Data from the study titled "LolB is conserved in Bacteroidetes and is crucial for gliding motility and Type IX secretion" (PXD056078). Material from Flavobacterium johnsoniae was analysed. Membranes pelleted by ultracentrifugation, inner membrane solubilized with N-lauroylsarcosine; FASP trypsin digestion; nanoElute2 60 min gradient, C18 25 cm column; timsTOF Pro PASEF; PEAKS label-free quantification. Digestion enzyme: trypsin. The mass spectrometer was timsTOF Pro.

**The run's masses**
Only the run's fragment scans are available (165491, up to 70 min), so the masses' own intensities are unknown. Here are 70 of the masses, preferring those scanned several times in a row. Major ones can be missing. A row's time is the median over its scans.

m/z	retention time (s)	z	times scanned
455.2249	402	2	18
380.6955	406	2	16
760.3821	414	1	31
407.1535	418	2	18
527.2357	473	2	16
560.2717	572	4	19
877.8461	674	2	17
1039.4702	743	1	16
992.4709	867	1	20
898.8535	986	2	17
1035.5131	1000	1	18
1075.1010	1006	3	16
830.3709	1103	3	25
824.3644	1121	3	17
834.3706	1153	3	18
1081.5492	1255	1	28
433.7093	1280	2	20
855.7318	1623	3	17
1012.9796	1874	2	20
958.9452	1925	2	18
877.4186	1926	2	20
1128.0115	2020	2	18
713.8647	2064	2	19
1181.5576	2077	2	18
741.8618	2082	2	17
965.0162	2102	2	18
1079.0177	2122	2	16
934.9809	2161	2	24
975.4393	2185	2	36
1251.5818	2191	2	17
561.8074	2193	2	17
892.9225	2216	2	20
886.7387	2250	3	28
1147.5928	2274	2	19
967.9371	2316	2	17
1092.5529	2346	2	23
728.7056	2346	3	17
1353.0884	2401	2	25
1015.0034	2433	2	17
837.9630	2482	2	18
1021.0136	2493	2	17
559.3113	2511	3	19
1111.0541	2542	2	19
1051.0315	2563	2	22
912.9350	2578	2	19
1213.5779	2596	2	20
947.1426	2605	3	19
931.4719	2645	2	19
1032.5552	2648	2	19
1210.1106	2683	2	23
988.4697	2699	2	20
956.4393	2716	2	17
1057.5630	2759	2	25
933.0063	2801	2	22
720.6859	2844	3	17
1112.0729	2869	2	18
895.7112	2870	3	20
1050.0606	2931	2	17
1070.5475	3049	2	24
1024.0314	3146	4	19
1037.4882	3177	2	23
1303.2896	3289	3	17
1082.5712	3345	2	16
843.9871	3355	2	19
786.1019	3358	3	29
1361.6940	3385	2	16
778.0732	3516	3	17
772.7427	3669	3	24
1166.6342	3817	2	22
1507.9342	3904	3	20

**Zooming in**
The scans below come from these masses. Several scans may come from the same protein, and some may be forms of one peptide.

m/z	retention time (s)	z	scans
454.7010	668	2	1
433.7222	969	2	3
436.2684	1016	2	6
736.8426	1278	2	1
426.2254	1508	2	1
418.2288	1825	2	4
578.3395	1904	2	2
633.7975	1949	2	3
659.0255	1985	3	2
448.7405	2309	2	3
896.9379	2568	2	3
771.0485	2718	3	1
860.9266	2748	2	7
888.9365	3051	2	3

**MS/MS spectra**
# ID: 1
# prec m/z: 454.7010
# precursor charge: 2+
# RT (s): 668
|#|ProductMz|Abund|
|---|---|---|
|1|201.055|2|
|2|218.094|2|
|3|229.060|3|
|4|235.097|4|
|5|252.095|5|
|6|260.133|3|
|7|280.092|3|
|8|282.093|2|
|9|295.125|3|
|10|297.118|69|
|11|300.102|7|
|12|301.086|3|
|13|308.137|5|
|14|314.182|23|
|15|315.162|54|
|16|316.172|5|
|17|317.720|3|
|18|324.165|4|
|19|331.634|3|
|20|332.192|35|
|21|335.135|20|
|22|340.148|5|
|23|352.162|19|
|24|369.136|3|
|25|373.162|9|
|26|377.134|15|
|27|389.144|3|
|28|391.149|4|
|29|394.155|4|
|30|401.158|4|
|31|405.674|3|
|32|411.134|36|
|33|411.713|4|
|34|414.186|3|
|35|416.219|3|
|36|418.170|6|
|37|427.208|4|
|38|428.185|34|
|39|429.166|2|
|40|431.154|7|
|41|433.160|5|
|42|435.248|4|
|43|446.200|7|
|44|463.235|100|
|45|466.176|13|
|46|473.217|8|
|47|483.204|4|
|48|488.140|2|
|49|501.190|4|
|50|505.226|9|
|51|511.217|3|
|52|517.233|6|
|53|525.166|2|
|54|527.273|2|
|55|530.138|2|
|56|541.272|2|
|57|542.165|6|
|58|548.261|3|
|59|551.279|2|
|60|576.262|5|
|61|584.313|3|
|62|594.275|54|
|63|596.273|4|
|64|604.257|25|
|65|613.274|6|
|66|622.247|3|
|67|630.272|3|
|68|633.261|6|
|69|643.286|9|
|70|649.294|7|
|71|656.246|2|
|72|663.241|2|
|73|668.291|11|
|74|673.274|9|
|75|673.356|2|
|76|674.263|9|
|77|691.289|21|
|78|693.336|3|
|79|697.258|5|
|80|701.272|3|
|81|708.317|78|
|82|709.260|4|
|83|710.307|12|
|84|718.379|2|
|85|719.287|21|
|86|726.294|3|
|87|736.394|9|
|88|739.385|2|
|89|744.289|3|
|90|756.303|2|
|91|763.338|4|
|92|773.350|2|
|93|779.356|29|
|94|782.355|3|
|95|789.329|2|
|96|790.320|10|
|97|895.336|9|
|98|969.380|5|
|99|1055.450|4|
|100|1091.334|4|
Candidate: EANMMQGK (prob. 99%)
Protein: Cell shape-determining protein MreB (mreB, A0A1B2TXW2)
Peak labels:
| m/z | ion |
|---|---|
| 297.118 | b3-H2O |
| 314.182 | y3-H2O |
| 332.192 | y3 |
| 377.134 | int(NMM) |
| 391.149 | int(MMQ) |
| 463.235 | y4 |
| 594.275 | y5 |
| 691.289 | y6-NH3 |
| 708.317 | y6 |
| 744.289 | b7-H2O |
| 779.356 | y7 |

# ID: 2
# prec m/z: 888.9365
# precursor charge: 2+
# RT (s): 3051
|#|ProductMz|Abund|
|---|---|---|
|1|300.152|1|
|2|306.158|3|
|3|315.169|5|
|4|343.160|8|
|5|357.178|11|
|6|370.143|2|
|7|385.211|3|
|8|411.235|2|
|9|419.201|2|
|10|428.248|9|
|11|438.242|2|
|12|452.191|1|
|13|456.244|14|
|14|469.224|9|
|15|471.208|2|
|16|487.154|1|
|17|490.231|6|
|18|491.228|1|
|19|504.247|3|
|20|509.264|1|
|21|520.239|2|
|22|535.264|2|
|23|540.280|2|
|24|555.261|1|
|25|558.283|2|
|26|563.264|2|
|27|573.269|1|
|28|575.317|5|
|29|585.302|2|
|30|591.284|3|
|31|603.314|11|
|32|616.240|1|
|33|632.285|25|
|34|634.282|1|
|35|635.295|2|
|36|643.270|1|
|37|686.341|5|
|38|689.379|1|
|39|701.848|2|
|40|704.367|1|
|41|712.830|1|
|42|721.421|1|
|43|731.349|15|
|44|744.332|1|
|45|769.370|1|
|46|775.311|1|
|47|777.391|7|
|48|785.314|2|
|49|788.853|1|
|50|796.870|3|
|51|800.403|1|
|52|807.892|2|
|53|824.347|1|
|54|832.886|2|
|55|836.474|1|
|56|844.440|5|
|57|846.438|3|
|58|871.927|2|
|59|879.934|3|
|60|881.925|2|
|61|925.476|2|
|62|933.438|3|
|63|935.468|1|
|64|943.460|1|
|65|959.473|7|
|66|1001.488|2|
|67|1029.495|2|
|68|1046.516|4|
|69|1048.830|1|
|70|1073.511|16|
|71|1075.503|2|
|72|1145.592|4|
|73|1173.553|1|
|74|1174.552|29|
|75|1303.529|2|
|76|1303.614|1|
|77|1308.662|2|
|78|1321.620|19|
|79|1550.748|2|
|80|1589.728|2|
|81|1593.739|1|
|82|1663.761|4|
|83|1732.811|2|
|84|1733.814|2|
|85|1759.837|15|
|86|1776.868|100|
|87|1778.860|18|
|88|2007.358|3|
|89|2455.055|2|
Candidate: IAGDVFTNDIVYYMR (prob. 99%)
Protein: Cell shape-determining protein MreB (mreB, A0A1B2TXW2)
Peak labels:
| m/z | ion |
|---|---|
| 306.158 | y2 |
| 343.160 | int(NDI) |
| 357.178 | b4 |
| 428.248 | a5 |
| 438.242 | b5-H2O |
| 452.191 | y3-NH3 |
| 456.244 | b5 |
| 469.224 | y3 |
| 575.317 | a6 |
| 585.302 | b6-H2O |
| 603.314 | b6 |
| 632.285 | y4 |
| 686.341 | b7-H2O |
| 701.848 | y11-H2O²⁺ |
| 704.367 | b7 |
| 731.349 | y5 |
| 796.870 | y13²⁺ |
| 800.403 | b8-H2O |
| 844.440 | y6 |
| 879.934 | parent-H2O²⁺ |
| 933.438 | b9 |
| 959.473 | y7 |
| 1029.495 | b10-NH3 |
| 1046.516 | b10 |
| 1073.511 | y8 |
| 1145.592 | b11 |
| 1174.552 | y9 |
| 1303.614 | y10-H2O |
| 1308.662 | b12 |
| 1321.620 | y10 |
| 1663.761 | y14 |
| 1776.868 | parent |

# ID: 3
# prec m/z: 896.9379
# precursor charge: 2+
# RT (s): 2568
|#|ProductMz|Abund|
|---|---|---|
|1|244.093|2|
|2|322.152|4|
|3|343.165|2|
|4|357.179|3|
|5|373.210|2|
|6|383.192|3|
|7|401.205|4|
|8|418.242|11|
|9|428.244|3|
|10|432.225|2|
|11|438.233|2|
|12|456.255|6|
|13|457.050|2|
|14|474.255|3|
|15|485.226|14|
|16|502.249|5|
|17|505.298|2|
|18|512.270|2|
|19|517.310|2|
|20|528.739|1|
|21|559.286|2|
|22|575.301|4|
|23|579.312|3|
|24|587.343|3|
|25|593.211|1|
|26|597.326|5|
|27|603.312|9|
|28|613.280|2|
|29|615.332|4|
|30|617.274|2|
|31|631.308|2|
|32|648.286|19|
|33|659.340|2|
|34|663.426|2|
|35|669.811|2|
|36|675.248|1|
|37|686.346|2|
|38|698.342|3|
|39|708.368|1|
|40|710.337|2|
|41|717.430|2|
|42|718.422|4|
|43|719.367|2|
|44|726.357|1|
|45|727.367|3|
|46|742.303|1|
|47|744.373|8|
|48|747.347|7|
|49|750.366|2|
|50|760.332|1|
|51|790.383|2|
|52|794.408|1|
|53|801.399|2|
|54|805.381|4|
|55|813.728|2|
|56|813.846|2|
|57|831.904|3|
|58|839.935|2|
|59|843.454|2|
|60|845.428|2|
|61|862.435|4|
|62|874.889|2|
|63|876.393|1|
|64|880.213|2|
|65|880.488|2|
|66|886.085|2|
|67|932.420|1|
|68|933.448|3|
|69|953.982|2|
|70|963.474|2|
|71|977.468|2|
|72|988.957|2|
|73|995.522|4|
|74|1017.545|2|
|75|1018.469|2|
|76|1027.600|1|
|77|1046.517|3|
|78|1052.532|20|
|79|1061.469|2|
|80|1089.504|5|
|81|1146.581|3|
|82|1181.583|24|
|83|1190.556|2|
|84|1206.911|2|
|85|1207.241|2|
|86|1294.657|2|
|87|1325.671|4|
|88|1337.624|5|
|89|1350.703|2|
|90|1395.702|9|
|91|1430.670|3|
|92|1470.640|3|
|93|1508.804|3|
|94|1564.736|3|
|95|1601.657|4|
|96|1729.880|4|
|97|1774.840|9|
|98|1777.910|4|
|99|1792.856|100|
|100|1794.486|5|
Relative to scan 2, the neutral mass is about 16.00 Da heavier. Shared peaks include scan 2's b4, b6, b9 and b10. Moved by the same mass: scan 2's y2 to 322.152, y3 to 485.226, y4 to 648.286, y5 to 747.347, y8 to 1089.504.
Candidate: IAGDVFTNDIVYYM(ox)R (prob. 99%)
Protein: Cell shape-determining protein MreB (mreB, A0A1B2TXW2)
Peak labels:
| m/z | ion |
|---|---|
| 322.152 | y2 |
| 357.179 | b4 |
| 438.233 | b5-H2O |
| 485.226 | y3 |
| 603.312 | b6 |
| 648.286 | y4 |
| 686.346 | b7-H2O |
| 710.337 | y11-NH3²⁺ |
| 747.347 | y5 |
| 933.448 | b9 |
| 1046.517 | b10 |
| 1089.504 | y8 |
| 1190.556 | y9 |
| 1337.624 | y10 |
| 1792.856 | parent |

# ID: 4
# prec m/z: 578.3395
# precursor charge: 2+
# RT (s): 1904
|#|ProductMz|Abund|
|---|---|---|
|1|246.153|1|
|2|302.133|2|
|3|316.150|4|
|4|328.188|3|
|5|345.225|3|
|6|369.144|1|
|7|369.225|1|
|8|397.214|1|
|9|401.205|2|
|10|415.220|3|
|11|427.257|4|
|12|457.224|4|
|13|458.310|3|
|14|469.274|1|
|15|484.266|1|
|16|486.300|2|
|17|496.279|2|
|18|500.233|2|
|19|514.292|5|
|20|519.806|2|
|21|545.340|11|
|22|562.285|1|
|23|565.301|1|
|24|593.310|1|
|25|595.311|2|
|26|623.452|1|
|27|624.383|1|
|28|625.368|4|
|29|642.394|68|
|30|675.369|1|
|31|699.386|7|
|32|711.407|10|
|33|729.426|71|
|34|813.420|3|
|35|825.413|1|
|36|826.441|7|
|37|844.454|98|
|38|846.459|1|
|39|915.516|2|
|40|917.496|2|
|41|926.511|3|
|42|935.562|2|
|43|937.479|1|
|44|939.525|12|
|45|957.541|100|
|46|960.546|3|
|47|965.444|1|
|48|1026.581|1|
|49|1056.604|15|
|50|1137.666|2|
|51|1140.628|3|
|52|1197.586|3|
Candidate: VVIDSPSIVAR (prob. 99%)
Protein: Cell shape-determining protein MreB (mreB, A0A1B2TXW2)
Peak labels:
| m/z | ion |
|---|---|
| 246.153 | y2 |
| 316.150 | int(IDS) |
| 328.188 | int(VID) |
| 345.225 | y3 |
| 415.220 | int(VIDS) |
| 427.257 | b4 |
| 458.310 | y4 |
| 496.279 | b5-H2O |
| 514.292 | b5 |
| 519.806 | y10-H2O²⁺ |
| 545.340 | y5 |
| 624.383 | y6-H2O |
| 625.368 | y6-NH3 |
| 642.394 | y6 |
| 711.407 | y7-H2O |
| 729.426 | y7 |
| 826.441 | y8-H2O |
| 844.454 | y8 |
| 939.525 | y9-H2O |
| 957.541 | y9 |
| 1056.604 | y10 |

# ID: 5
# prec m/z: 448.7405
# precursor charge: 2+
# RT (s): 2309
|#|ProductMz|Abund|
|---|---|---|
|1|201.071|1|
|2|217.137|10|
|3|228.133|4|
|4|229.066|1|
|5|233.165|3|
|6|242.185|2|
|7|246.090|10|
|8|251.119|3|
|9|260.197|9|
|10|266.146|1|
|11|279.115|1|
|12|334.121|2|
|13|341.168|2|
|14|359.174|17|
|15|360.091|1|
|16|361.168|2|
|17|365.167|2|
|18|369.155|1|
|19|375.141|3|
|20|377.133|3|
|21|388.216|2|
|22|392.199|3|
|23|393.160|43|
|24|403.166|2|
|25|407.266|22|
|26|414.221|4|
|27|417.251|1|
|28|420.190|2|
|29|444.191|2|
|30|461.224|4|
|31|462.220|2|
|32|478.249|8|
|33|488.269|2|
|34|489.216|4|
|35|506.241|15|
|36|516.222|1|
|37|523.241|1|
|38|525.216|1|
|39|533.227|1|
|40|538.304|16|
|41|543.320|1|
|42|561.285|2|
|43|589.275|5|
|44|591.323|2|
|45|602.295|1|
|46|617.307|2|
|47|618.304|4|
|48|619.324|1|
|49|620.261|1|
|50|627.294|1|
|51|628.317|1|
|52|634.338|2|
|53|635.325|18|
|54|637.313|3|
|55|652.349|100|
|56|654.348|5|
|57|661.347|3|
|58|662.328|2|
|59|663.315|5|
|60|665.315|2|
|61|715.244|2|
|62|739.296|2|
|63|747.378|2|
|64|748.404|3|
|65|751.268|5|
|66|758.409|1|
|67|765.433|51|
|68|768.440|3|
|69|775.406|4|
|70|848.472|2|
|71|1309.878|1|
Candidate: MINMFIK (prob. 99%)
Protein: Cell shape-determining protein MreB (mreB, A0A1B2TXW2)
Peak labels:
| m/z | ion |
|---|---|
| 217.137 | a2 |
| 228.133 | int(IN) |
| 242.185 | y2-H2O |
| 246.090 | int(NM) |
| 251.119 | int(MF-CO) |
| 260.197 | y2 |
| 279.115 | int(MF) |
| 341.168 | b3-H2O |
| 359.174 | b3 |
| 392.199 | int(MFI) |
| 393.160 | int(NMF) |
| 407.266 | y3 |
| 506.241 | int(INMF) |
| 538.304 | y4 |
| 620.261 | b5-NH3 |
| 635.325 | y5-NH3 |
| 652.349 | y5 |
| 748.404 | y6-NH3 |
| 765.433 | y6 |

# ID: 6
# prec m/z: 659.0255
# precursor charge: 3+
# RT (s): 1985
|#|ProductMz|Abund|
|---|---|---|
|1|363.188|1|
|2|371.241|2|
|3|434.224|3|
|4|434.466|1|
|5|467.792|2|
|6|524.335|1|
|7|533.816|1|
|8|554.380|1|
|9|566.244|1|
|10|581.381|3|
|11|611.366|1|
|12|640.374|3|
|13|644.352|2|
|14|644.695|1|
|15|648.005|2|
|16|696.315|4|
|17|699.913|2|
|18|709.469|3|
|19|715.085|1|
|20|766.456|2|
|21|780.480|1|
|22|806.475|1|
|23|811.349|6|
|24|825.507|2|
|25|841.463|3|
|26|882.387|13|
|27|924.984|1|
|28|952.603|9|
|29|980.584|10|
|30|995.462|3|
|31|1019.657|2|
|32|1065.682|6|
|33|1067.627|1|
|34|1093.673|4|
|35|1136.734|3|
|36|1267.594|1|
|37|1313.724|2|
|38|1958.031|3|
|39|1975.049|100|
Candidate: TIRPLKDGVIADFDASEK (prob. 99%)
Protein: Cell shape-determining protein MreB (mreB, A0A1B2TXW2)
Peak labels:
| m/z | ion |
|---|---|
| 363.188 | y3 |
| 371.241 | b3 |
| 434.224 | y4 |
| 581.381 | b5 |
| 640.374 | b12²⁺ |
| 696.315 | y6 |
| 709.469 | b6 |
| 811.349 | y7 |
| 841.463 | b16-H2O²⁺ |
| 882.387 | y8 |
| 980.584 | b9 |
| 995.462 | y9 |
| 1065.682 | a10 |
| 1093.673 | b10 |
| 1975.049 | parent |

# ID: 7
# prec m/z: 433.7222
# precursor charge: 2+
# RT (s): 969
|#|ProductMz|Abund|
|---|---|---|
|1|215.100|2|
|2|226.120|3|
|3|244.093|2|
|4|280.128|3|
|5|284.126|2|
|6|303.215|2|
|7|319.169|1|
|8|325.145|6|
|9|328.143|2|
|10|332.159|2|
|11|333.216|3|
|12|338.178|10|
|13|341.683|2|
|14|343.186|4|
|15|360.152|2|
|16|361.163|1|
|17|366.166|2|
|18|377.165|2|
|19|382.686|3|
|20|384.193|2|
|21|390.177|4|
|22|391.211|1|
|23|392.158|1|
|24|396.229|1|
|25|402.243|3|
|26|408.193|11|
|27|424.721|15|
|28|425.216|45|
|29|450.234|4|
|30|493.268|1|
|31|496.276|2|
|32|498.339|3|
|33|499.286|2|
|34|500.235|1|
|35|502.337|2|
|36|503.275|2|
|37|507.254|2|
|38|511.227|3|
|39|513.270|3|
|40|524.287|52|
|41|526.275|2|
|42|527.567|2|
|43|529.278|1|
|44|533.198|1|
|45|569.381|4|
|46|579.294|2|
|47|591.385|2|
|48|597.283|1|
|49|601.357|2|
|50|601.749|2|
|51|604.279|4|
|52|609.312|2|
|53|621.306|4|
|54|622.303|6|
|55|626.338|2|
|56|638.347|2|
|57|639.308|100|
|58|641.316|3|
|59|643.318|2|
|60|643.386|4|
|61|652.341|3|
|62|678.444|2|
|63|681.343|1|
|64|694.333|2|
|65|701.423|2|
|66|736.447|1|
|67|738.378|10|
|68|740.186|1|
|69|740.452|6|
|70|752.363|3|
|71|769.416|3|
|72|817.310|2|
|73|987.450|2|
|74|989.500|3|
Candidate: QVDVSYR (prob. 99%)
Protein: Cell shape-determining protein MreB (mreB, A0A1B2TXW2)
Peak labels:
| m/z | ion |
|---|---|
| 325.145 | b3-H2O |
| 338.178 | y2 |
| 408.193 | y3-NH3 |
| 424.721 | parent-H2O²⁺ |
| 425.216 | y3 |
| 507.254 | y4-NH3 |
| 524.287 | y4 |
| 621.306 | y5-H2O |
| 639.308 | y5 |
| 738.378 | y6 |

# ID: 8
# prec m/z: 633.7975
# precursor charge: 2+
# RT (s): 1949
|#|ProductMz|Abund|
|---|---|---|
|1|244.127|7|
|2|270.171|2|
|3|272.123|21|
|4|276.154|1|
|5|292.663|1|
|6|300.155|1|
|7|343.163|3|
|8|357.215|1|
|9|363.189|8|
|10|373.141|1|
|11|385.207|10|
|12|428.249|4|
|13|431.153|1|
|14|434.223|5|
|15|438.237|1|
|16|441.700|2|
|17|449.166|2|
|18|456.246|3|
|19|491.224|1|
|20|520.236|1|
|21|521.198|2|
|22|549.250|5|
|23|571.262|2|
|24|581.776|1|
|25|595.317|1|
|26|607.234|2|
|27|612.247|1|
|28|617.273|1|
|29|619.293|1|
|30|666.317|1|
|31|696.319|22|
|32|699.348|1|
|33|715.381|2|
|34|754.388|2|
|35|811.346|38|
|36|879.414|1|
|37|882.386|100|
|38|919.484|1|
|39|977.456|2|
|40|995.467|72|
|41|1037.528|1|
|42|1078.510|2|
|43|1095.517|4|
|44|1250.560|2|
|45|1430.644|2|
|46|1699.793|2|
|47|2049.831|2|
Compared with scan 6, this peptide measures about 708.47 Da lighter. Shared peaks include that scan's y3, y4, y6, y7, y8 and y9. Shifted by that mass: that scan's b10 to 385.207 (b4 here).
Candidate: DGVIADFDASEK (prob. 99%)
Protein: Cell shape-determining protein MreB (mreB, A0A1B2TXW2)
Peak labels:
| m/z | ion |
|---|---|
| 244.127 | a3 |
| 272.123 | b3 |
| 276.154 | y2 |
| 300.155 | int(IAD) |
| 357.215 | a4 |
| 363.189 | y3 |
| 385.207 | b4 |
| 428.249 | a5 |
| 434.223 | y4 |
| 438.237 | b5-H2O |
| 441.700 | y8²⁺ |
| 449.166 | int(ADFD) |
| 456.246 | b5 |
| 549.250 | y5 |
| 571.262 | b6 |
| 696.319 | y6 |
| 811.346 | y7 |
| 882.386 | y8 |
| 977.456 | y9-H2O |
| 995.467 | y9 |

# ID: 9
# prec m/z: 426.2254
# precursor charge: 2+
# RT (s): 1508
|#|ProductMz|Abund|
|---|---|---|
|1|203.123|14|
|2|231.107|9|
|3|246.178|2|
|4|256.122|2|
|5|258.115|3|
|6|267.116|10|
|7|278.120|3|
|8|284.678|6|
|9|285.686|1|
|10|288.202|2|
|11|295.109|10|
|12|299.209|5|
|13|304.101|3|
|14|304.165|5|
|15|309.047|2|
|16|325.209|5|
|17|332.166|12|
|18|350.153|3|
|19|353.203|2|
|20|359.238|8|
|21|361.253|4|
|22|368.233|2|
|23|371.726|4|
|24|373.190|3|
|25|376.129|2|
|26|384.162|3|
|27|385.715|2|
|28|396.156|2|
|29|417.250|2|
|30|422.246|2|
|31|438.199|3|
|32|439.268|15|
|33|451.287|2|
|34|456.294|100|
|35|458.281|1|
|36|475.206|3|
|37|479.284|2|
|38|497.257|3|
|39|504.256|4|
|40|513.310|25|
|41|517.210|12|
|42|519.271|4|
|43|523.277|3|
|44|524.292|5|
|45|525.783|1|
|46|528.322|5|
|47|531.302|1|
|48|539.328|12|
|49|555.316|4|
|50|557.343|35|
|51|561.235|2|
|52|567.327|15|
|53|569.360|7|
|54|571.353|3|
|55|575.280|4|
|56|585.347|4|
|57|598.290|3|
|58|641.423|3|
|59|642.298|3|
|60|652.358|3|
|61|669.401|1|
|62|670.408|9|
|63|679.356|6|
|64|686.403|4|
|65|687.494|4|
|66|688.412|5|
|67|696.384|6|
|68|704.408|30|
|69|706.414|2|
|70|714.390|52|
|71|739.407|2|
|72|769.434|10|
Candidate: M(ox)FTPALR (prob. 99%)
Protein: Cell shape-determining protein MreB (mreB, A0A1B2TXW2)
Peak labels:
| m/z | ion |
|---|---|
| 267.116 | a2 |
| 288.202 | y2 |
| 295.109 | b2 |
| 359.238 | y3 |
| 396.156 | b3 |
| 439.268 | y4-NH3 |
| 456.294 | y4 |
| 475.206 | b4-H2O |
| 539.328 | y5-H2O |
| 557.343 | y5 |
| 686.403 | y6-H2O |
| 704.408 | y6 |

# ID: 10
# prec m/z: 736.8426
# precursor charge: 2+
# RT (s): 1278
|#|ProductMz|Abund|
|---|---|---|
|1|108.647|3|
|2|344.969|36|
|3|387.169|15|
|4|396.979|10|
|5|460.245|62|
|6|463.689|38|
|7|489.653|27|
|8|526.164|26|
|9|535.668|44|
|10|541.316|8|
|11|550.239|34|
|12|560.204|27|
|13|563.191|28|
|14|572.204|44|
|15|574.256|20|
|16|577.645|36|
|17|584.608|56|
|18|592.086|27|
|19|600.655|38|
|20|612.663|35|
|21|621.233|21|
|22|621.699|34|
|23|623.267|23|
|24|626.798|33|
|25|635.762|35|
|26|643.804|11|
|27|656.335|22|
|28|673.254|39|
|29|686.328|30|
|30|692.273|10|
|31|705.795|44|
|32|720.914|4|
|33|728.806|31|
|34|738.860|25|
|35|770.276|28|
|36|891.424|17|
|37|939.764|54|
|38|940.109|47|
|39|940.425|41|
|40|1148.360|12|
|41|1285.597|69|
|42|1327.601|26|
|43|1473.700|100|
Candidate: no confident match

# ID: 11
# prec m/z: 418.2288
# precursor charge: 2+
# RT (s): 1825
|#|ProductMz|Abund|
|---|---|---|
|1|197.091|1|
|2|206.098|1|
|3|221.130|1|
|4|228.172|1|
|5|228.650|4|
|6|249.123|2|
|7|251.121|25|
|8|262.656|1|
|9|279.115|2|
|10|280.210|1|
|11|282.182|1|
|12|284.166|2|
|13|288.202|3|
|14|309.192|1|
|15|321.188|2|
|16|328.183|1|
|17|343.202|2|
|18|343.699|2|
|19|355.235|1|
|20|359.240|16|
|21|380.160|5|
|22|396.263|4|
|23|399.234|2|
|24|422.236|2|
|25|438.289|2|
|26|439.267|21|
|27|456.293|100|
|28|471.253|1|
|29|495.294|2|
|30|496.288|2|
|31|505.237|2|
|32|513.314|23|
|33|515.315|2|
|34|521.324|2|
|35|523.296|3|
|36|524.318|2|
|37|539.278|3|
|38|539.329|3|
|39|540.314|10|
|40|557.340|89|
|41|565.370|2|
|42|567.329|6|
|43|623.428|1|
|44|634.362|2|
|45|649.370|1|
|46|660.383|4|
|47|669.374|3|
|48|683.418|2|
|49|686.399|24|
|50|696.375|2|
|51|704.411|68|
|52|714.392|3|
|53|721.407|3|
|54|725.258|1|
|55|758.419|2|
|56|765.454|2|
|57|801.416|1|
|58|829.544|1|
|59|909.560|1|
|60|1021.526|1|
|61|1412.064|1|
Compared with scan 9, this peptide measures about 15.99 Da lighter. Shared peaks include that scan's y2, y3, y4, y5 and y6. Moved by the same mass: scan 9's b2 to 279.115, b3 to 380.160.
Candidate: MFTPALR (prob. 99%)
Protein: Cell shape-determining protein MreB (mreB, A0A1B2TXW2)
Peak labels:
| m/z | ion |
|---|---|
| 221.130 | int(FT-CO) |
| 228.650 | y4²⁺ |
| 249.123 | int(FT) |
| 251.121 | a2 |
| 279.115 | b2 |
| 282.182 | int(PAL) |
| 288.202 | y2 |
| 343.699 | y6-H2O²⁺ |
| 359.240 | y3 |
| 380.160 | b3 |
| 439.267 | y4-NH3 |
| 456.293 | y4 |
| 539.329 | y5-H2O |
| 540.314 | y5-NH3 |
| 557.340 | y5 |
| 686.399 | y6-H2O |
| 704.411 | y6 |

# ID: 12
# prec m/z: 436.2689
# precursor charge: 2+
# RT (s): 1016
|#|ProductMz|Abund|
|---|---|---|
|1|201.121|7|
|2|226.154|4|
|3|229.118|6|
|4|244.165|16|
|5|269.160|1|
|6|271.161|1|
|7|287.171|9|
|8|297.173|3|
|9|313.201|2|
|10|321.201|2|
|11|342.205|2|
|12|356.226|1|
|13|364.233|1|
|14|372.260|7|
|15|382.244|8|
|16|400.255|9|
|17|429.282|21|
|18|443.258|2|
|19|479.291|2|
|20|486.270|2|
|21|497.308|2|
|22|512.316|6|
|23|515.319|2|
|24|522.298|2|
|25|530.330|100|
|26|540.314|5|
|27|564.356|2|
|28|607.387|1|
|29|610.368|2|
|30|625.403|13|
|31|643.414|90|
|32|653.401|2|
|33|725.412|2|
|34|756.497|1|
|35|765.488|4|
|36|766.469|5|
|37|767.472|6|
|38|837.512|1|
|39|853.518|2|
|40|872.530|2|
Candidate: DLLTGKPK (prob. 99%)
Protein: Cell shape-determining protein MreB (mreB, A0A1B2TXW2)
Peak labels:
| m/z | ion |
|---|---|
| 201.121 | a2 |
| 226.154 | y2-H2O |
| 229.118 | b2 |
| 244.165 | y2 |
| 269.160 | int(TGK-H2O) |
| 287.171 | int(TGK) |
| 342.205 | b3 |
| 372.260 | y3 |
| 400.255 | int(LTGK) |
| 429.282 | y4 |
| 512.316 | y5-H2O |
| 530.330 | y5 |
| 625.403 | y6-H2O |
| 643.414 | y6 |
| 725.412 | b7 |
| 756.497 | y7 |

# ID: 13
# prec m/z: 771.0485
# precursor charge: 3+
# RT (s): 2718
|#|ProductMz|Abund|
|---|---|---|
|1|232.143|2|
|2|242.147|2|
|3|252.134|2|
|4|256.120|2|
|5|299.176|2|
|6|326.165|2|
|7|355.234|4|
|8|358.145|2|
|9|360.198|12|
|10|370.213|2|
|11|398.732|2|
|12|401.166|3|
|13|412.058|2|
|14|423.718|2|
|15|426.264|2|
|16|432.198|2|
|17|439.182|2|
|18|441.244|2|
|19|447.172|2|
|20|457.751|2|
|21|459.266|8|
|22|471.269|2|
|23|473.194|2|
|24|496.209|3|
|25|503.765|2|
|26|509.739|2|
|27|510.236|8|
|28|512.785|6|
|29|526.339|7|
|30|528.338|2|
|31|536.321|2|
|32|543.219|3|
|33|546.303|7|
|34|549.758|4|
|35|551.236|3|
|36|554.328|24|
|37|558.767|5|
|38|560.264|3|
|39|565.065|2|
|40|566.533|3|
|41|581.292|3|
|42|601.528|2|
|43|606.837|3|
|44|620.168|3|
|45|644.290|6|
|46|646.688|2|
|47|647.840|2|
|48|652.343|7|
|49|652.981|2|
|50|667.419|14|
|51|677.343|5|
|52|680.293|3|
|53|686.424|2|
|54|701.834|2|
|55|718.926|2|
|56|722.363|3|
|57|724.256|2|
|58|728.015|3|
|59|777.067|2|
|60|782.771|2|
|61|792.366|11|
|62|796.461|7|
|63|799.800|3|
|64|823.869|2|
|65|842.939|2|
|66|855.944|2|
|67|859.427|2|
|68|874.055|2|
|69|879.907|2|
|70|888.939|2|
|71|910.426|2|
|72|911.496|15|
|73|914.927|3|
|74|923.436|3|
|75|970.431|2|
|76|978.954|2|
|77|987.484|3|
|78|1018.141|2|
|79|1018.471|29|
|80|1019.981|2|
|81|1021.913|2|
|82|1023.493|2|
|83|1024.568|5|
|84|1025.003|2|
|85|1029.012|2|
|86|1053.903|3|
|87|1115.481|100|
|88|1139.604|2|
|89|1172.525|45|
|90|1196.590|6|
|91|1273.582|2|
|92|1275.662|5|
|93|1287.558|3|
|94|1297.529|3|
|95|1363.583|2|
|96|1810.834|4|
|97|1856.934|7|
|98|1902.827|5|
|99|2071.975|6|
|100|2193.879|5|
Candidate: IQIGAAIEDLDGPPEDMSVQGR (prob. 99%)
Protein: Cell shape-determining protein MreB (mreB, A0A1B2TXW2)
Peak labels:
| m/z | ion |
|---|---|
| 232.143 | y2 |
| 242.147 | b2 |
| 252.134 | int(GPP) |
| 355.234 | b3 |
| 360.198 | y3 |
| 370.213 | int(QIGA) |
| 401.166 | int(DLDG) |
| 439.182 | int(PPED) |
| 459.266 | y4 |
| 509.739 | y9²⁺ |
| 526.339 | a6 |
| 536.321 | b6-H2O |
| 546.303 | y5 |
| 549.758 | y10-NH3²⁺ |
| 554.328 | b6 |
| 644.290 | y12²⁺ |
| 667.419 | b7 |
| 677.343 | y6 |
| 792.366 | y7 |
| 796.461 | b8 |
| 911.496 | b9 |
| 914.927 | y17²⁺ |
| 970.431 | y19-NH3²⁺ |
| 978.954 | y19²⁺ |
| 1018.471 | y9 |
| 1024.568 | b10 |
| 1139.604 | b11 |
| 1172.525 | y11 |
| 1275.662 | b13-H2O |
| 1287.558 | y12 |
| 1810.834 | y17-H2O |

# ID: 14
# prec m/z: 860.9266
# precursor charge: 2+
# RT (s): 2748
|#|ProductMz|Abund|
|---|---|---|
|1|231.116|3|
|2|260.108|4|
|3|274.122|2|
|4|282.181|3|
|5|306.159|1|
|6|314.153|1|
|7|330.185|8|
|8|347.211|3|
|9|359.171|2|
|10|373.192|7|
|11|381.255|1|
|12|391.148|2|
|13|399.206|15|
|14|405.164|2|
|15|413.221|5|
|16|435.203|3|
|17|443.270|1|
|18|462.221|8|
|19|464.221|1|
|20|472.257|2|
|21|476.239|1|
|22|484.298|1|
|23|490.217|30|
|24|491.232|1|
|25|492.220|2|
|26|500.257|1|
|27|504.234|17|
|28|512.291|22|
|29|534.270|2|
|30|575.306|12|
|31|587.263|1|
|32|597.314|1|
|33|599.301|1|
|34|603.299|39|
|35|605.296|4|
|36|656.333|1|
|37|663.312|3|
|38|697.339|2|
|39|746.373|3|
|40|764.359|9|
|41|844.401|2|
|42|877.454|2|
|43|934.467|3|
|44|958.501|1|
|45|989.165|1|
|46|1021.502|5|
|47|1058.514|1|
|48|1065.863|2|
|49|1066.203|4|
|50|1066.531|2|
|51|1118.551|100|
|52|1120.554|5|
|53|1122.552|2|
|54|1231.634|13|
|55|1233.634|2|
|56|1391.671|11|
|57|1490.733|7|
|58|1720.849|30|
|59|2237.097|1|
Candidate: MVVC(cam)IPSGITEVEMR (prob. 99%)
Protein: Cell shape-determining protein MreB (mreB, A0A1B2TXW2)
Peak labels:
| m/z | ion |
|---|---|
| 231.116 | b2 |
| 260.108 | int(VC(cam)) |
| 274.122 | int(C(cam)I) |
| 306.159 | y2 |
| 330.185 | b3 |
| 373.192 | int(VC(cam)I) |
| 435.203 | y3 |
| 462.221 | a4 |
| 472.257 | int(VVC(cam)I) |
| 490.217 | b4 |
| 534.270 | y4 |
| 575.306 | a5 |
| 603.299 | b5 |
| 663.312 | y5 |
| 764.359 | y6 |
| 844.401 | b8 |
| 934.467 | y8 |
| 1021.502 | y9 |
| 1118.551 | y10 |
| 1231.634 | y11 |
| 1391.671 | y12 |
| 1490.733 | y13 |
| 1720.849 | parent |

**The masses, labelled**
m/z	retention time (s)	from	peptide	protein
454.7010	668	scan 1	EANMMQGK	mreB
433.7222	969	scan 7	QVDVSYR	mreB
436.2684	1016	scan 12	DLLTGKPK	mreB
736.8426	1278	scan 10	no label	-
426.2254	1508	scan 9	M(ox)FTPALR	mreB
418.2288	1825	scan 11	MFTPALR	mreB
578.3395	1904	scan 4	VVIDSPSIVAR	mreB
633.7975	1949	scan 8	DGVIADFDASEK	mreB
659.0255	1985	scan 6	TIRPLKDGVIADFDASEK	mreB
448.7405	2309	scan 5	MINMFIK	mreB
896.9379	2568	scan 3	IAGDVFTNDIVYYM(ox)R	mreB
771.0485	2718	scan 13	IQIGAAIEDLDGPPEDMSVQGR	mreB
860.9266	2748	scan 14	MVVC(cam)IPSGITEVEMR	mreB
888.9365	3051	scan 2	IAGDVFTNDIVYYMR	mreB

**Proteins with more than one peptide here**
- Scans 1, 2, 3, 4, 5, 6, 7, 8, 9, 11, 12, 13 and 14: 11 peptides of Cell shape-determining protein MreB (mreB, A0A1B2TXW2). These scans cover residues 28-38, 51-58, 65-89, 98-119, 184-198 and 215-251 of its 342 residues.